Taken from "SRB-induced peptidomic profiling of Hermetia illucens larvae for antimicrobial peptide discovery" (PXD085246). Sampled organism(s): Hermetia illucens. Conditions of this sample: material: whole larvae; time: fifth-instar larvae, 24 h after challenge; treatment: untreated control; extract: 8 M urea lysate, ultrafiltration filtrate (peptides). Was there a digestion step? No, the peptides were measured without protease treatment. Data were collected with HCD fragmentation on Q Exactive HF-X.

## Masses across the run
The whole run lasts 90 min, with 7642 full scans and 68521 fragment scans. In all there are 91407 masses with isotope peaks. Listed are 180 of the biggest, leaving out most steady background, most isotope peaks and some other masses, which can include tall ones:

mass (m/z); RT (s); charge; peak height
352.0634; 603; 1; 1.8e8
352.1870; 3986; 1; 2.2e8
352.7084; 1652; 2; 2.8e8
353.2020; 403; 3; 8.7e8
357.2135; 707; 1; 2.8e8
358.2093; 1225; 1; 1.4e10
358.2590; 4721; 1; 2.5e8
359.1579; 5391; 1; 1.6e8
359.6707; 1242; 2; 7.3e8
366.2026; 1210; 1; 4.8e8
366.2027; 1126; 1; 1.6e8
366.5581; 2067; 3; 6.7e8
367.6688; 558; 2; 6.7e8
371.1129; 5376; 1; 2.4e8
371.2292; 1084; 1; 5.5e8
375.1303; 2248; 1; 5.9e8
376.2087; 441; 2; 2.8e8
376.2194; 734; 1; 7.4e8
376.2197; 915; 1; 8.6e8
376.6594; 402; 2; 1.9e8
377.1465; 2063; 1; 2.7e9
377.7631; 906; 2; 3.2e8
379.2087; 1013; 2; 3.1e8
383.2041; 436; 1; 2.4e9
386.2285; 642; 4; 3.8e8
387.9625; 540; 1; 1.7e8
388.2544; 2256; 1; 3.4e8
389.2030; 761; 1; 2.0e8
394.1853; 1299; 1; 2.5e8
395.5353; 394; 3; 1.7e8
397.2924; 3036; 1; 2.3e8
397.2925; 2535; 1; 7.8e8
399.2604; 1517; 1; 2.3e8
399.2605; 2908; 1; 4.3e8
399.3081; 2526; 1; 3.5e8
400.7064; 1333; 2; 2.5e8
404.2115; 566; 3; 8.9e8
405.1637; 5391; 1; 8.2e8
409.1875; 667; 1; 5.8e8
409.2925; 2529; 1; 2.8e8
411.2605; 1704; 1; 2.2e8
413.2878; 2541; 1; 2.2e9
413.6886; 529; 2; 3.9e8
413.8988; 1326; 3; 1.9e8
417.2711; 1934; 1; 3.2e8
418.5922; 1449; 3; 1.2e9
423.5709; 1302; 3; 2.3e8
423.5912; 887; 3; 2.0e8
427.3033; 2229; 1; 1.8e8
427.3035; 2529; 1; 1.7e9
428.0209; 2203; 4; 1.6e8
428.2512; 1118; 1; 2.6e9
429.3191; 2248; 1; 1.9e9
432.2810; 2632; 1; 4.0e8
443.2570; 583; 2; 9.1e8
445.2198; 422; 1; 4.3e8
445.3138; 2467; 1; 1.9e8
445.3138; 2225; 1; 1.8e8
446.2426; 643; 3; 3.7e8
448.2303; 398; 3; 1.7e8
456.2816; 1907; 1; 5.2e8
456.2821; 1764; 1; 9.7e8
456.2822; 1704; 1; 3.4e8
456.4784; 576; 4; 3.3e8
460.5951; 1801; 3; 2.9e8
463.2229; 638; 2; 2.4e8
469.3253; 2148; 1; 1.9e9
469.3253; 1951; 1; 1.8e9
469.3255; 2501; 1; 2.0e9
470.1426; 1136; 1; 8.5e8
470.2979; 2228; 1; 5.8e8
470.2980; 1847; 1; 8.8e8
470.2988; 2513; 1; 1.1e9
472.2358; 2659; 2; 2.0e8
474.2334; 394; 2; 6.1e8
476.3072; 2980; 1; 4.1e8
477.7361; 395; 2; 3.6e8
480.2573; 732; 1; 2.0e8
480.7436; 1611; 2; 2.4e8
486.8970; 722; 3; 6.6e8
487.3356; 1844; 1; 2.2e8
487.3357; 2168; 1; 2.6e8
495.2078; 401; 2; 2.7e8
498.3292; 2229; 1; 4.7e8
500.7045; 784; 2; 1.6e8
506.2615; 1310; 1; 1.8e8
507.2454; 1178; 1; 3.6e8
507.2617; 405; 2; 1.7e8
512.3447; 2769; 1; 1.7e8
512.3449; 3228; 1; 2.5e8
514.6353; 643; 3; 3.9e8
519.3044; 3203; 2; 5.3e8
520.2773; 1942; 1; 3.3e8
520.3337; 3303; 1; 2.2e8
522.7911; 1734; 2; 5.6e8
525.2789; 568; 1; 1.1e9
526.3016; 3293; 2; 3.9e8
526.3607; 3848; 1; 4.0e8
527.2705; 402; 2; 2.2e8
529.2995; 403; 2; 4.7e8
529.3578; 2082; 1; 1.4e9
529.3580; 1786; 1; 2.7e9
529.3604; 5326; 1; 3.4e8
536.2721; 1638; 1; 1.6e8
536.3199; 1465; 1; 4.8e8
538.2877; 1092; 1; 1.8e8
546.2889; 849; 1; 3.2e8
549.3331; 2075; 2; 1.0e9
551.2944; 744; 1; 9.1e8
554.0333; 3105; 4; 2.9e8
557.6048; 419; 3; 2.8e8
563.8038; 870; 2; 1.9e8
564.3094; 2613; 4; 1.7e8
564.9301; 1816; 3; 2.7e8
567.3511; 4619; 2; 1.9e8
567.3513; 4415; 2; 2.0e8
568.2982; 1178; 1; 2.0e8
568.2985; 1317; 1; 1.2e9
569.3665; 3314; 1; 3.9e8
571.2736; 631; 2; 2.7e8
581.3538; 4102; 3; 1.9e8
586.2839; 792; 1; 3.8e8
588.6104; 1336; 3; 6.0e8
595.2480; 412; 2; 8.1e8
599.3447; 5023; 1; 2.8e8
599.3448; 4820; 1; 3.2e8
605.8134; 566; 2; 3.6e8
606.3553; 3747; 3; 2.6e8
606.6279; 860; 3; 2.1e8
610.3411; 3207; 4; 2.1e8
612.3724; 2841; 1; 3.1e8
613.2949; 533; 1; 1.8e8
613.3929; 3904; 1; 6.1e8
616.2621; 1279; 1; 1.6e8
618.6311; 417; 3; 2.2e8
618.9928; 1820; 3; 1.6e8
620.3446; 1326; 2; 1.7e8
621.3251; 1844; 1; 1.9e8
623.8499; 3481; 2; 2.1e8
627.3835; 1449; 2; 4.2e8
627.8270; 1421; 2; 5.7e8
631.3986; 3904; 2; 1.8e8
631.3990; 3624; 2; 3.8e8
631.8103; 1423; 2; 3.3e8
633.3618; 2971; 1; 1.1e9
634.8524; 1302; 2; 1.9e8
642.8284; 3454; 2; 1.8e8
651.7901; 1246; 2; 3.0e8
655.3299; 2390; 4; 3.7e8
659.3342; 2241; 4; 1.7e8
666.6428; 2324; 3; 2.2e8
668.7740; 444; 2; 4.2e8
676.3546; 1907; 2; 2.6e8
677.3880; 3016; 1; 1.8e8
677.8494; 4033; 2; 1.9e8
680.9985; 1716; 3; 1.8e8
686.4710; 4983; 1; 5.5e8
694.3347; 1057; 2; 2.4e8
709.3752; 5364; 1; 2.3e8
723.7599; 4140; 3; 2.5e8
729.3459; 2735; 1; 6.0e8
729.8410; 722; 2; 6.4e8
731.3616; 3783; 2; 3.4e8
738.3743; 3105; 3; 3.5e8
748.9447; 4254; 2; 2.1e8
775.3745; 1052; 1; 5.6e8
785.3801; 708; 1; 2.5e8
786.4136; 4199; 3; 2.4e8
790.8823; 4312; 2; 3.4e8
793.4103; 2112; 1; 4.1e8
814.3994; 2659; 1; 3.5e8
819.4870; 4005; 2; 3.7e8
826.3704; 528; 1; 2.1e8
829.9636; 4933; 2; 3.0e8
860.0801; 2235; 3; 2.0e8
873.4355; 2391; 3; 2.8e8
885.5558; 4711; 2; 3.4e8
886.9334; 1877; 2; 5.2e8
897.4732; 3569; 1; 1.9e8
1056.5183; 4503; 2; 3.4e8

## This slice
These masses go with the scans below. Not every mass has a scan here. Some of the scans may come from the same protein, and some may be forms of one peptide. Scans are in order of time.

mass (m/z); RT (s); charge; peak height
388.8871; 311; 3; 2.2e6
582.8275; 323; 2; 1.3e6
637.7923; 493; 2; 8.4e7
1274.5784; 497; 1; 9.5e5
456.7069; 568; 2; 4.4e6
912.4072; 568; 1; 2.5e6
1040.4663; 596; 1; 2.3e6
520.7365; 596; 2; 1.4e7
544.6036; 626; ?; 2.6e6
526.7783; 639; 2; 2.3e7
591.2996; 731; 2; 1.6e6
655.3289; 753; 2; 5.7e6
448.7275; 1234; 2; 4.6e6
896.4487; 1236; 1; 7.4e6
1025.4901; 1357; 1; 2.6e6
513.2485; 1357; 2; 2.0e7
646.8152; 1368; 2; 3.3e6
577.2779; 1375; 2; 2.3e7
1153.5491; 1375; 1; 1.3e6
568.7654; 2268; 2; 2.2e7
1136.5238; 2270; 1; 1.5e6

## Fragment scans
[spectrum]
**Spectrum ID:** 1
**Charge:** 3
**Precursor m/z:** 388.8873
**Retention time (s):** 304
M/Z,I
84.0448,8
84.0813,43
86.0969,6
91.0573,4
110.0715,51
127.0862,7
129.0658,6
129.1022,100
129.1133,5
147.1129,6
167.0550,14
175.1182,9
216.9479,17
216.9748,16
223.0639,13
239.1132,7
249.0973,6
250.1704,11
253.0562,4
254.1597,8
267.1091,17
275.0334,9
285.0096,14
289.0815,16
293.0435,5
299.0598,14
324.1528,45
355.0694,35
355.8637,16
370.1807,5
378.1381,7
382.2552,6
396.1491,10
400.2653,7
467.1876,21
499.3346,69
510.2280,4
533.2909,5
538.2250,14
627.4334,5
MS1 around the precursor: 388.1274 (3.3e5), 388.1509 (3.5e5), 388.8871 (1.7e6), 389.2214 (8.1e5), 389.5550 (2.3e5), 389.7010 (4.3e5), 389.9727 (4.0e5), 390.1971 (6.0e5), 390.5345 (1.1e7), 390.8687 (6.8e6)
Annotated peaks:
m/z 84.0448: imm. E-H2O
m/z 84.0813: imm. K-NH3
m/z 110.0715: imm. H
m/z 129.1133: imm. R
m/z 239.1132: a2
m/z 249.0973: b2-H2O
m/z 250.1704: y4^2+
m/z 267.1091: b2
m/z 378.1381: b3-H2O
m/z 382.2552: KPR internal
m/z 396.1491: b3
m/z 467.1876: b4
m/z 499.3346: y4
m/z 510.2280: a5
m/z 538.2250: b5
m/z 627.4334: y5
Possible identities:
1) HEEAAKPRKV (99%)
Protein: Basement membrane-specific heparan sulfate proteoglycan core protein (HERILL_LOCUS9420, A0A7R8UVH4)

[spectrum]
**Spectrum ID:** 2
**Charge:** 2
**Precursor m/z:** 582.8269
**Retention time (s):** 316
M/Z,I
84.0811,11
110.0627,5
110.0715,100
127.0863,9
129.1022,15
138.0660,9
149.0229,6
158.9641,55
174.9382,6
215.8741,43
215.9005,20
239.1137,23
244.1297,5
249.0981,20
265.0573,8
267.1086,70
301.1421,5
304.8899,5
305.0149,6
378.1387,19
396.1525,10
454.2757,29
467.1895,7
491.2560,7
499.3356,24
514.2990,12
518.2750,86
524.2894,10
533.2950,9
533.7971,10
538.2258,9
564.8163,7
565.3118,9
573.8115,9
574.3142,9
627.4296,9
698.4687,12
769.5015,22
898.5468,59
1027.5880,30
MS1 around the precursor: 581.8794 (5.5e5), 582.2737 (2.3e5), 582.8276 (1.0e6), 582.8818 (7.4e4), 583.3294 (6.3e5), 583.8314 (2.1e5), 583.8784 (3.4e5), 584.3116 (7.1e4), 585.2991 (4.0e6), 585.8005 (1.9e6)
The same neutral mass as scan 1, in a different charge state and at about the same time. Shared peaks include that scan's b2, b3, b4, b5, y4 and y5.
Annotated peaks:
m/z 84.0811: imm. K-NH3
m/z 110.0715: imm. H
m/z 239.1137: a2
m/z 249.0981: b2-H2O
m/z 267.1086: b2
m/z 378.1387: b3-H2O
m/z 396.1525: b3
m/z 467.1895: b4
m/z 499.3356: y4
m/z 514.2990: y9^2+
m/z 524.2894: b9^2+
m/z 538.2258: b5
m/z 574.3142: prec-NH3^2+
m/z 627.4296: y5
m/z 698.4687: y6
m/z 769.5015: y7
m/z 898.5468: y8
m/z 1027.5880: y9
Possible identities:
1) HEEAAKPRKV (99%)
Protein: Basement membrane-specific heparan sulfate proteoglycan core protein (HERILL_LOCUS9420, A0A7R8UVH4)

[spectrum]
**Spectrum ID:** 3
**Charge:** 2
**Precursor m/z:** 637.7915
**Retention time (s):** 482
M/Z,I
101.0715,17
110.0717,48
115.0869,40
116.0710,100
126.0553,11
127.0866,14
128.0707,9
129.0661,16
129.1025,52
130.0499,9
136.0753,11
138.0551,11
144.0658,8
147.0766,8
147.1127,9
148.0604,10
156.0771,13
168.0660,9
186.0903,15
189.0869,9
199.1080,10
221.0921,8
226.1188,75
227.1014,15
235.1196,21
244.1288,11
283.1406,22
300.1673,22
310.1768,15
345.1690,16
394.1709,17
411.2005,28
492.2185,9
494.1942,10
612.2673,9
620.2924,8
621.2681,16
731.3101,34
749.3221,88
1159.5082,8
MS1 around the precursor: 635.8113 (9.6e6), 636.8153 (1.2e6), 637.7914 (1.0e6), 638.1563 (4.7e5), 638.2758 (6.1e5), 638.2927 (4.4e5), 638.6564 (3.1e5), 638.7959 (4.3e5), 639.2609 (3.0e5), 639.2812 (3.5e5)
Annotated peaks:
m/z 101.0715: imm. Q
m/z 110.0717: imm. H
m/z 116.0710: y1
m/z 226.1188: y2-H2O
m/z 227.1014: y2-NH3
m/z 235.1196: b2
m/z 244.1288: y2
m/z 283.1406: y3-H2O
m/z 345.1690: b3-H2O
m/z 411.2005: y4-H2O
m/z 492.2185: b4
m/z 612.2673: PQEEQ internal
m/z 621.2681: b5
m/z 731.3101: b6-H2O
m/z 749.3221: b6
m/z 1159.5082: b10
Possible identities:
1) HPQEEQPQGQP (99%)
Protein: Uncharacterized protein (HERILL_LOCUS5467, A0A7R8ULW8)

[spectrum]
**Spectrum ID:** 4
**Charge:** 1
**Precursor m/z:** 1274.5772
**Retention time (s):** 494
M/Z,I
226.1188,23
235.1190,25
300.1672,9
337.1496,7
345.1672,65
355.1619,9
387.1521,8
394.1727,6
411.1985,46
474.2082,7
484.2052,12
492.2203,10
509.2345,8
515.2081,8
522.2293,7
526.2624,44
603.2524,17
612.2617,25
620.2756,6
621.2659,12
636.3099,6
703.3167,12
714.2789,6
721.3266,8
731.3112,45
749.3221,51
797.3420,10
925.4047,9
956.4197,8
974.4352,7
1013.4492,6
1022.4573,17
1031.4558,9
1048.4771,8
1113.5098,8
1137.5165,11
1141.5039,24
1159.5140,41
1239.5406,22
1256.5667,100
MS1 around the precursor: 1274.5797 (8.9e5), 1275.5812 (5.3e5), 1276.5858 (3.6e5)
The same neutral mass as scan 3, in a different charge state and at about the same time. The peaks in common include scan 3's b2, b4, b5, b6 and b10.
Annotated peaks:
m/z 226.1188: y2-H2O
m/z 235.1190: b2
m/z 337.1496: PQE-H2O internal
m/z 355.1619: PQE internal
m/z 387.1521: QEE internal
m/z 411.1985: y4-H2O
m/z 484.2052: PQEE internal
m/z 492.2203: b4
m/z 509.2345: y5-NH3
m/z 515.2081: QEEQ internal
m/z 526.2624: y5
m/z 603.2524: b5-H2O
m/z 612.2617: PQEEQ internal
m/z 621.2659: b5
m/z 721.3266: a6
m/z 731.3112: b6-H2O
m/z 749.3221: b6
m/z 956.4197: b8-H2O
m/z 974.4352: b8
m/z 1013.4492: b9-H2O
m/z 1022.4573: y9-H2O
m/z 1031.4558: b9
m/z 1137.5165: y10
m/z 1141.5039: b10-H2O
m/z 1159.5140: b10
m/z 1256.5667: prec-H2O
Possible identities:
1) HPQEEQPQGQP (99%)
Protein: Uncharacterized protein (HERILL_LOCUS5467, A0A7R8ULW8)

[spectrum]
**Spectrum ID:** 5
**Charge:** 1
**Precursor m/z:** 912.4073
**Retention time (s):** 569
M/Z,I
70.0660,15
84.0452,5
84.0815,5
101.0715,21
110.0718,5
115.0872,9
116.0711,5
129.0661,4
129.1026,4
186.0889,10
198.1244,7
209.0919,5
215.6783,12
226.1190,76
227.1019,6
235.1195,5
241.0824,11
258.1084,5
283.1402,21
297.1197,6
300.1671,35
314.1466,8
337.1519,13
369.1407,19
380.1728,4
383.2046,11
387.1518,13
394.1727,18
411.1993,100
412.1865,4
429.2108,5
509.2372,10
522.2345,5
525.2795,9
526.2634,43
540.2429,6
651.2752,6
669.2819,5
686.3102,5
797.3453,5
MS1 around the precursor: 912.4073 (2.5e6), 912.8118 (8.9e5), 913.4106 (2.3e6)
Relative to scan 3, this peptide measures about 362.17 Da lighter. The peaks in common include that scan's y1. Shifted by that mass: that scan's b6 to 387.1518 (b3 here), b10 to 797.3453 (b7 here).
Annotated peaks:
m/z 70.0660: imm. P
m/z 84.0452: imm. E-H2O
m/z 101.0715: imm. Q
m/z 116.0711: y1
m/z 226.1190: y2-H2O
m/z 283.1402: y3-H2O
m/z 314.1466: QGQ internal
m/z 387.1518: b3
m/z 411.1993: y4-H2O
m/z 412.1865: y4-NH3
m/z 429.2108: y4
m/z 509.2372: y5-NH3
m/z 526.2634: y5
m/z 651.2752: b6-H2O
m/z 669.2819: b6
m/z 797.3453: b7
Possible identities:
1) EEQPQGQP (95%)
Protein: Uncharacterized protein (HERILL_LOCUS5467, A0A7R8ULW8)

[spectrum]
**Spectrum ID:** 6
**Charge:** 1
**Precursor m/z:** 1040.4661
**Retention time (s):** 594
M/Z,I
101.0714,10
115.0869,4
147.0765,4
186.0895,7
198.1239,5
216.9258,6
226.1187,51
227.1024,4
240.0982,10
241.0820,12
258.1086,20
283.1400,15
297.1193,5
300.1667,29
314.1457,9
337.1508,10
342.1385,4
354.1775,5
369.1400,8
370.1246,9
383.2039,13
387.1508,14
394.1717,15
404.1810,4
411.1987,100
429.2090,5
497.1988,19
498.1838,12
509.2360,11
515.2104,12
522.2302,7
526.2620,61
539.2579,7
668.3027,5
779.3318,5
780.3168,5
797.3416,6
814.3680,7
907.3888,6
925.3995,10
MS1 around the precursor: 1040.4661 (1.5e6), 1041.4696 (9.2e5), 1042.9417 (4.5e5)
Against scan 5, this peptide measures about 128.06 Da heavier. Recurring here: that scan's y4 and y5. Shifted by that mass: scan 5's b3 to 515.2104 (b4 here), b6 to 797.3416 (b7 here), b7 to 925.3995 (b8 here).
Annotated peaks:
m/z 101.0714: a1
m/z 226.1187: y2-H2O
m/z 258.1086: b2
m/z 283.1400: y3-H2O
m/z 314.1457: QGQ internal
m/z 354.1775: QPQ internal
m/z 387.1508: b3
m/z 411.1987: y4-H2O
m/z 429.2090: y4
m/z 497.1988: b4-H2O
m/z 498.1838: b4-NH3
m/z 509.2360: y5-NH3
m/z 515.2104: b4
m/z 526.2620: y5
m/z 779.3318: b7-H2O
m/z 780.3168: b7-NH3
m/z 797.3416: b7
m/z 907.3888: b8-H2O
m/z 925.3995: b8
Possible identities:
1) QEEQPQGQP (99%)
Protein: Uncharacterized protein (HERILL_LOCUS5467, A0A7R8ULW8)

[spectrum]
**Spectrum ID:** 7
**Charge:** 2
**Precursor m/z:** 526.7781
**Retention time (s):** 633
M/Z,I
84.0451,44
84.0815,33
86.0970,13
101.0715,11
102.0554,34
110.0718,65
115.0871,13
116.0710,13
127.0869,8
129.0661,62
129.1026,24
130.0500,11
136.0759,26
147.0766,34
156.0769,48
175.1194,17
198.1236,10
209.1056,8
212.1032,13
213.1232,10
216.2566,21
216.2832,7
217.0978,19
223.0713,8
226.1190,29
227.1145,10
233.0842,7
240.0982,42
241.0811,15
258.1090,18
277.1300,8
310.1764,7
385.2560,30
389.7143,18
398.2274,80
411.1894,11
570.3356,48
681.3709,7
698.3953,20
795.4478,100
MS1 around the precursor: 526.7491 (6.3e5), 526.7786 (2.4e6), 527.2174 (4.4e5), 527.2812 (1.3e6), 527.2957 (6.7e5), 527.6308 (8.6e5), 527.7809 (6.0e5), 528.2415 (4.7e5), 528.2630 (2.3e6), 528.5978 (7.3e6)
Annotated peaks:
m/z 84.0451: imm. E-H2O
m/z 86.0970: imm. L/I
m/z 101.0715: imm. Q
m/z 102.0554: a1
m/z 175.1194: y1
m/z 198.1236: QP-CO internal
m/z 226.1190: QP internal
m/z 240.0982: b2-H2O
m/z 241.0811: b2-NH3
m/z 258.1090: b2
m/z 385.2560: y3
m/z 389.7143: y7-NH3^2+
m/z 398.2274: y7^2+
m/z 570.3356: y5
m/z 681.3709: y6-NH3
m/z 698.3953: y6
m/z 795.4478: y7
Possible identities:
1) EQPQGQPIR (98%)
Protein: Uncharacterized protein (HERILL_LOCUS5467, A0A7R8ULW8)

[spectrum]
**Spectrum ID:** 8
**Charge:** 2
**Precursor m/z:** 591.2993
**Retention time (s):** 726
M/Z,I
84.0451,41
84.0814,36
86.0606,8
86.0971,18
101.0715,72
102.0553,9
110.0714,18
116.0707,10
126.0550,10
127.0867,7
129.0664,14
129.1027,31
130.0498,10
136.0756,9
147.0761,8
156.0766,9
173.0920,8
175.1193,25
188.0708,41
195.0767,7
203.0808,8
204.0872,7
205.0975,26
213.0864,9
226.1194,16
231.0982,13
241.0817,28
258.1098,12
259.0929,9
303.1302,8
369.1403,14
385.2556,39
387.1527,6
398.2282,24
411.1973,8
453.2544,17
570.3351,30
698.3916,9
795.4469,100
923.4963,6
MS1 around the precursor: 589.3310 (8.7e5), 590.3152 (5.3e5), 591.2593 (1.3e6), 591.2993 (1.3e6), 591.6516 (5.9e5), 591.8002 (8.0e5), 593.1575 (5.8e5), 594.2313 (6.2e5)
Compared with scan 7, this peptide measures about 129.04 Da heavier. Recurring here: scan 7's y1, y3, y5, y6, y7 and y7^2+. Moved by the same mass: that scan's b2 to 387.1527 (b3 here).
Annotated peaks:
m/z 84.0451: imm. E-H2O
m/z 86.0971: imm. L/I
m/z 101.0715: imm. Q
m/z 102.0553: a1
m/z 175.1193: y1
m/z 226.1194: QP internal
m/z 231.0982: a2
m/z 241.0817: b2-H2O
m/z 258.1098: EQ internal
m/z 259.0929: b2
m/z 369.1403: b3-H2O
m/z 385.2556: y3
m/z 387.1527: b3
m/z 398.2282: y7^2+
m/z 411.1973: QPQG internal
m/z 570.3351: y5
m/z 698.3916: y6
m/z 795.4469: y7
m/z 923.4963: y8
Possible identities:
1) EEQPQGQPIR (99%)
Protein: Uncharacterized protein (HERILL_LOCUS5467, A0A7R8ULW8)

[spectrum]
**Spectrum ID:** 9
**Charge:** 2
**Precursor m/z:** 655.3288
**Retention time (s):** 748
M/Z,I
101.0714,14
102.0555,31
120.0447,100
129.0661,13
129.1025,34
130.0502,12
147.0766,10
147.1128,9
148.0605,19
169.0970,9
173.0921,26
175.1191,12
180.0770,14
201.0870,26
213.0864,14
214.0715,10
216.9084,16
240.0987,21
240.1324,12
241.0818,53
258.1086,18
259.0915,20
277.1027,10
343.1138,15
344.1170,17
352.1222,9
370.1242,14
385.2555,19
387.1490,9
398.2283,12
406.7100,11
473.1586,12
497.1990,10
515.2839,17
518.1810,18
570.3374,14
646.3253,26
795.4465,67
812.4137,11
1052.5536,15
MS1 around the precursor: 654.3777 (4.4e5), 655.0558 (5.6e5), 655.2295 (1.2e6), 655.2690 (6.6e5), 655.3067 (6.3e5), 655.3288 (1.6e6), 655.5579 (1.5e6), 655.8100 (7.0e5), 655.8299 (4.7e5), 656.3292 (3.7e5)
Relative to scan 8, the neutral mass is about 128.06 Da heavier. The peaks in common include scan 8's y1, y3, y5, y7 and y7^2+. Shifted by that mass: scan 8's b2 to 387.1490 (b3 here).
Annotated peaks:
m/z 101.0714: a1
m/z 102.0555: imm. E
m/z 175.1191: y1
m/z 240.0987: b2-H2O
m/z 241.0818: b2-NH3
m/z 258.1086: b2
m/z 370.1242: b3-NH3
m/z 385.2555: y3
m/z 387.1490: b3
m/z 398.2283: y7^2+
m/z 497.1990: b4-H2O
m/z 570.3374: y5
m/z 646.3253: prec-H2O^2+
m/z 795.4465: y7
m/z 1052.5536: y9
Possible identities:
1) QEEQPQGQPIR (99%)
Protein: Uncharacterized protein (HERILL_LOCUS5467, A0A7R8ULW8)

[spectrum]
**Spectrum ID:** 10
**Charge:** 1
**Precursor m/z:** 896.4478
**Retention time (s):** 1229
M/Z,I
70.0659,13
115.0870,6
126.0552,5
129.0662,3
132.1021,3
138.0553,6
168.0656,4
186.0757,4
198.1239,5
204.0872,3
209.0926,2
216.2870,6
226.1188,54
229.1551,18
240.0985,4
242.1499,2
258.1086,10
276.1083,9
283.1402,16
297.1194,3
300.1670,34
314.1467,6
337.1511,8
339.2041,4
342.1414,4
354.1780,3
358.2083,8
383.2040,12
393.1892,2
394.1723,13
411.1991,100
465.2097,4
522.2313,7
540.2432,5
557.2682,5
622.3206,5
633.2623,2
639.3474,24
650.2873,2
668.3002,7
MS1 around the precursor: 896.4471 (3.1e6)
Relative to scan 7, the neutral mass is about 156.10 Da lighter. Shared peaks include scan 7's b2. Shifted by that mass: scan 7's y3 to 229.1551 (y2 here), y7 to 639.3474 (y6 here).
Annotated peaks:
m/z 70.0659: imm. P
m/z 132.1021: y1
m/z 229.1551: y2
m/z 258.1086: b2
m/z 283.1402: PQG internal
m/z 314.1467: QGQ internal
m/z 339.2041: y3-H2O
m/z 354.1780: QPQ internal
m/z 411.1991: QPQG internal
m/z 465.2097: b4-H2O
m/z 522.2313: b5-H2O
m/z 540.2432: b5
m/z 622.3206: y6-NH3
m/z 639.3474: y6
m/z 650.2873: b6-H2O
m/z 668.3002: b6
Possible identities:
1) EQPQGQPI (90%)
Protein: Uncharacterized protein (HERILL_LOCUS5467, A0A7R8ULW8)

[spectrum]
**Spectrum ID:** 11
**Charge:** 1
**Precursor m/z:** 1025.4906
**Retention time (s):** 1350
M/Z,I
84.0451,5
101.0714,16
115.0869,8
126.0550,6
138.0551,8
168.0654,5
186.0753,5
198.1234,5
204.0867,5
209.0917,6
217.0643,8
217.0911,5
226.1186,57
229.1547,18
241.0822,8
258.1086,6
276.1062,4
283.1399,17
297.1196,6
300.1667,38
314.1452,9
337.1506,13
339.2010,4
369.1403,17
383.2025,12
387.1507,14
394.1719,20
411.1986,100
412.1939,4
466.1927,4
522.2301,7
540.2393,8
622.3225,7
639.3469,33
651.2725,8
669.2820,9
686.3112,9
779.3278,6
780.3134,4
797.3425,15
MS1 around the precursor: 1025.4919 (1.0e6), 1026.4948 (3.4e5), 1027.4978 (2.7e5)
Relative to scan 5, this peptide measures about 113.08 Da heavier. Recurring here: scan 5's b3, b6 and b7. Shifted by that mass: scan 5's y1 to 229.1547 (y2 here), y5 to 639.3469 (y6 here).
Annotated peaks:
m/z 84.0451: imm. E-H2O
m/z 101.0714: imm. Q
m/z 229.1547: y2
m/z 283.1399: PQG internal
m/z 314.1452: QGQ internal
m/z 339.2010: y3-H2O
m/z 387.1507: b3
m/z 411.1986: QPQG internal
m/z 466.1927: b4-H2O
m/z 622.3225: y6-NH3
m/z 639.3469: y6
m/z 651.2725: b6-H2O
m/z 669.2820: b6
m/z 779.3278: b7-H2O
m/z 780.3134: b7-NH3
m/z 797.3425: b7
Possible identities:
1) EEQPQGQPI (90%)
Protein: Uncharacterized protein (HERILL_LOCUS5467, A0A7R8ULW8)

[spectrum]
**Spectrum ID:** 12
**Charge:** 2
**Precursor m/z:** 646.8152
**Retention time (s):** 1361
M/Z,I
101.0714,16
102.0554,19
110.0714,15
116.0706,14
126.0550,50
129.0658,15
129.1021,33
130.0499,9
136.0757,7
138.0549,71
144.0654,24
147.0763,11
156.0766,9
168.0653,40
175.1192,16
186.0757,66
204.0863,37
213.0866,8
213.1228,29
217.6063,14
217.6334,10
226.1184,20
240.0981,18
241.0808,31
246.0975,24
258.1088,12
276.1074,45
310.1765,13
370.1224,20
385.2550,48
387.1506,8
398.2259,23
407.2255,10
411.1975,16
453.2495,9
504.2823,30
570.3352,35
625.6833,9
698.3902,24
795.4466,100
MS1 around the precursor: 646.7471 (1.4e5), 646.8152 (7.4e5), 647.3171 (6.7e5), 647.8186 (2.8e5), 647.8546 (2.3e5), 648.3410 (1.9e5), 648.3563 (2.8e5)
Compared with scan 9, this peptide measures about 17.03 Da lighter. Shared peaks include scan 9's y1, y3, y5, y7 and y7^2+. Moved by the same mass: scan 9's b2 to 241.0808, b3 to 370.1224.
Annotated peaks:
m/z 101.0714: imm. Q
m/z 102.0554: imm. E
m/z 175.1192: y1
m/z 213.0866: a2
m/z 241.0808: b2
m/z 370.1224: b3
m/z 385.2550: y3
m/z 387.1506: EEQ internal
m/z 398.2259: y7^2+
m/z 411.1975: QPQG internal
m/z 570.3352: y5
m/z 698.3902: y6
m/z 795.4466: y7
Possible identities:
1) (pyro)-QEEQPQGQPIR (99%)
Protein: Uncharacterized protein (HERILL_LOCUS5467, A0A7R8ULW8)

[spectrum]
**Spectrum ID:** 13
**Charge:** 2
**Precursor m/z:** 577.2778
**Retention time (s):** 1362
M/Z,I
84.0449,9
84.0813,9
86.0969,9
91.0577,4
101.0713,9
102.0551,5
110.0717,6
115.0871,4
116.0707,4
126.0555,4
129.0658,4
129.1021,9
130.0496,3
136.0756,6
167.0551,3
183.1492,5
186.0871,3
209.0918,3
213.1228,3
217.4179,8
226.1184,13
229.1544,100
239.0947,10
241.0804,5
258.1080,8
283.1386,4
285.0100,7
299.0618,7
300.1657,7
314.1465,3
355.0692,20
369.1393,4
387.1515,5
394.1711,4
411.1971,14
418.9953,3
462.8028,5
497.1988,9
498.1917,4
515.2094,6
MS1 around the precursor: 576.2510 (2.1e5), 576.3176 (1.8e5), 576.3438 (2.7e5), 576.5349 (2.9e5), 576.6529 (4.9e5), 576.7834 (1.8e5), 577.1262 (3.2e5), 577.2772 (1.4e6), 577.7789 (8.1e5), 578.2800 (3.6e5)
Against scan 6, the neutral mass is about 113.08 Da heavier. Recurring here: that scan's b2, b3 and b4.
Annotated peaks:
m/z 84.0449: imm. E-H2O
m/z 86.0969: imm. L/I
m/z 101.0713: a1
m/z 102.0551: imm. E
m/z 186.0871: QG internal
m/z 226.1184: QP internal
m/z 229.1544: y2
m/z 241.0804: b2-NH3
m/z 258.1080: b2
m/z 283.1386: PQG internal
m/z 314.1465: QGQ internal
m/z 369.1393: b3-H2O
m/z 387.1515: b3
m/z 411.1971: QPQG internal
m/z 497.1988: b4-H2O
m/z 498.1917: b4-NH3
m/z 515.2094: b4
Possible identities:
1) QEEQPQGQPI (90%)
Protein: Uncharacterized protein (HERILL_LOCUS5467, A0A7R8ULW8)

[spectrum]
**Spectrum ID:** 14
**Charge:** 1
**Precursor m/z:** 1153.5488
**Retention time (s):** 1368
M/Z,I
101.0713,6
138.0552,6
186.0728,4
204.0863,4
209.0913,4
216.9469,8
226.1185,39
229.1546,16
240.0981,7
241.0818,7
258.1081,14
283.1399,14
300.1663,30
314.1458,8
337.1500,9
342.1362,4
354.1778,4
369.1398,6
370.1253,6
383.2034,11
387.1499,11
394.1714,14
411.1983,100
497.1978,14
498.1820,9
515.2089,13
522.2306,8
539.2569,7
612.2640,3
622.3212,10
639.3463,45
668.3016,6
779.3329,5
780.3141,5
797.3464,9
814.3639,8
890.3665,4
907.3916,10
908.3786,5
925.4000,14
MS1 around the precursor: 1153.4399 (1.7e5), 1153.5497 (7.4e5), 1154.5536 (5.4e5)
The same neutral mass as scan 13, at another charge and at about the same time. Recurring here: that scan's b2, b3, b4 and y2.
Annotated peaks:
m/z 101.0713: a1
m/z 229.1546: y2
m/z 258.1081: b2
m/z 283.1399: PQG internal
m/z 314.1458: QGQ internal
m/z 354.1778: QPQ internal
m/z 387.1499: b3
m/z 411.1983: QPQG internal
m/z 515.2089: b4
m/z 612.2640: b5
m/z 622.3212: y6-NH3
m/z 639.3463: y6
m/z 779.3329: b7-H2O
m/z 780.3141: b7-NH3
m/z 797.3464: b7
m/z 907.3916: b8-H2O
m/z 908.3786: b8-NH3
m/z 925.4000: b8
Possible identities:
1) QEEQPQGQPI (99%)
Protein: Uncharacterized protein (HERILL_LOCUS5467, A0A7R8ULW8)

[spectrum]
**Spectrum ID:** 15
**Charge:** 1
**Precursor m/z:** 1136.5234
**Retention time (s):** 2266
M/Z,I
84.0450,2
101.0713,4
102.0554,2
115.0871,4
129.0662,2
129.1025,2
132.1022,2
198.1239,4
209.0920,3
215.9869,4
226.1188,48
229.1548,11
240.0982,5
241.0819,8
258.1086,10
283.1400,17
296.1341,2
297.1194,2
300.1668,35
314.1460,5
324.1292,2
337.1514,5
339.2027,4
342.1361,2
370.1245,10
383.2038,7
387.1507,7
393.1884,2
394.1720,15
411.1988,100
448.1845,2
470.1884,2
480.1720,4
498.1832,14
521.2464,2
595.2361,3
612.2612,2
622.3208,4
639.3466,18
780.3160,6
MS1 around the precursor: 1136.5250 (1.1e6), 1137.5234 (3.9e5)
Compared with scan 13, the neutral mass is about 17.02 Da lighter. Shared peaks include scan 13's y2. Shifted by that mass: scan 13's b2 to 241.0819, b3 to 370.1245, b4 to 498.1832.
Annotated peaks:
m/z 84.0450: a1
m/z 101.0713: imm. Q
m/z 102.0554: imm. E
m/z 132.1022: y1
m/z 229.1548: y2
m/z 241.0819: b2
m/z 283.1400: PQG internal
m/z 314.1460: QGQ internal
m/z 339.2027: y3-H2O
m/z 370.1245: b3
m/z 387.1507: EEQ internal
m/z 411.1988: QPQG internal
m/z 470.1884: a4
m/z 498.1832: b4
m/z 595.2361: b5
m/z 622.3208: y6-NH3
m/z 639.3466: y6
m/z 780.3160: b7
Possible identities:
1) (pyro)-QEEQPQGQPI (99%)
Protein: Uncharacterized protein (HERILL_LOCUS5467, A0A7R8ULW8)

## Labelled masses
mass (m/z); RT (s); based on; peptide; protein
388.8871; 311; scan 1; HEEAAKPRKV; Basement membrane-specific heparan sulfate proteoglycan core protein (A0A7R8UVH4)
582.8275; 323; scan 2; HEEAAKPRKV; Basement membrane-specific heparan sulfate proteoglycan core protein (A0A7R8UVH4)
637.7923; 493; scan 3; HPQEEQPQGQP; Uncharacterized protein (A0A7R8ULW8)
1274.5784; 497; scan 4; HPQEEQPQGQP; Uncharacterized protein (A0A7R8ULW8)
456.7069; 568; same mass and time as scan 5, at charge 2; EEQPQGQP; Uncharacterized protein (A0A7R8ULW8)
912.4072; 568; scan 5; EEQPQGQP; Uncharacterized protein (A0A7R8ULW8)
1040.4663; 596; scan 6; QEEQPQGQP; Uncharacterized protein (A0A7R8ULW8)
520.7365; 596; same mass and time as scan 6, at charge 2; QEEQPQGQP; Uncharacterized protein (A0A7R8ULW8)
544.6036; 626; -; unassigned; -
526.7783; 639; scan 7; EQPQGQPIR; Uncharacterized protein (A0A7R8ULW8)
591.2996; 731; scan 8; EEQPQGQPIR; Uncharacterized protein (A0A7R8ULW8)
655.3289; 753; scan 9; QEEQPQGQPIR; Uncharacterized protein (A0A7R8ULW8)
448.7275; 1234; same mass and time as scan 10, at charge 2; EQPQGQPI; Uncharacterized protein (A0A7R8ULW8)
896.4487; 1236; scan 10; EQPQGQPI; Uncharacterized protein (A0A7R8ULW8)
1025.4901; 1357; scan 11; EEQPQGQPI; Uncharacterized protein (A0A7R8ULW8)
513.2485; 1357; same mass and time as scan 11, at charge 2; EEQPQGQPI; Uncharacterized protein (A0A7R8ULW8)
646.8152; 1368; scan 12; (pyro)-QEEQPQGQPIR; Uncharacterized protein (A0A7R8ULW8)
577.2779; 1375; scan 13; QEEQPQGQPI; Uncharacterized protein (A0A7R8ULW8)
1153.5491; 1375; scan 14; QEEQPQGQPI; Uncharacterized protein (A0A7R8ULW8)
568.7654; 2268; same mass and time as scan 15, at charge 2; (pyro)-QEEQPQGQPI; Uncharacterized protein (A0A7R8ULW8)
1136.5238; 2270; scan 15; (pyro)-QEEQPQGQPI; Uncharacterized protein (A0A7R8ULW8)

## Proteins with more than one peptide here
- Scans 3, 4, 5, 6, 7, 8, 9, 10, 11, 12, 13, 14 and 15: 9 peptides of Uncharacterized protein (HERILL_LOCUS5467, A0A7R8ULW8). These scans cover residues 112-124 of its 126 residues.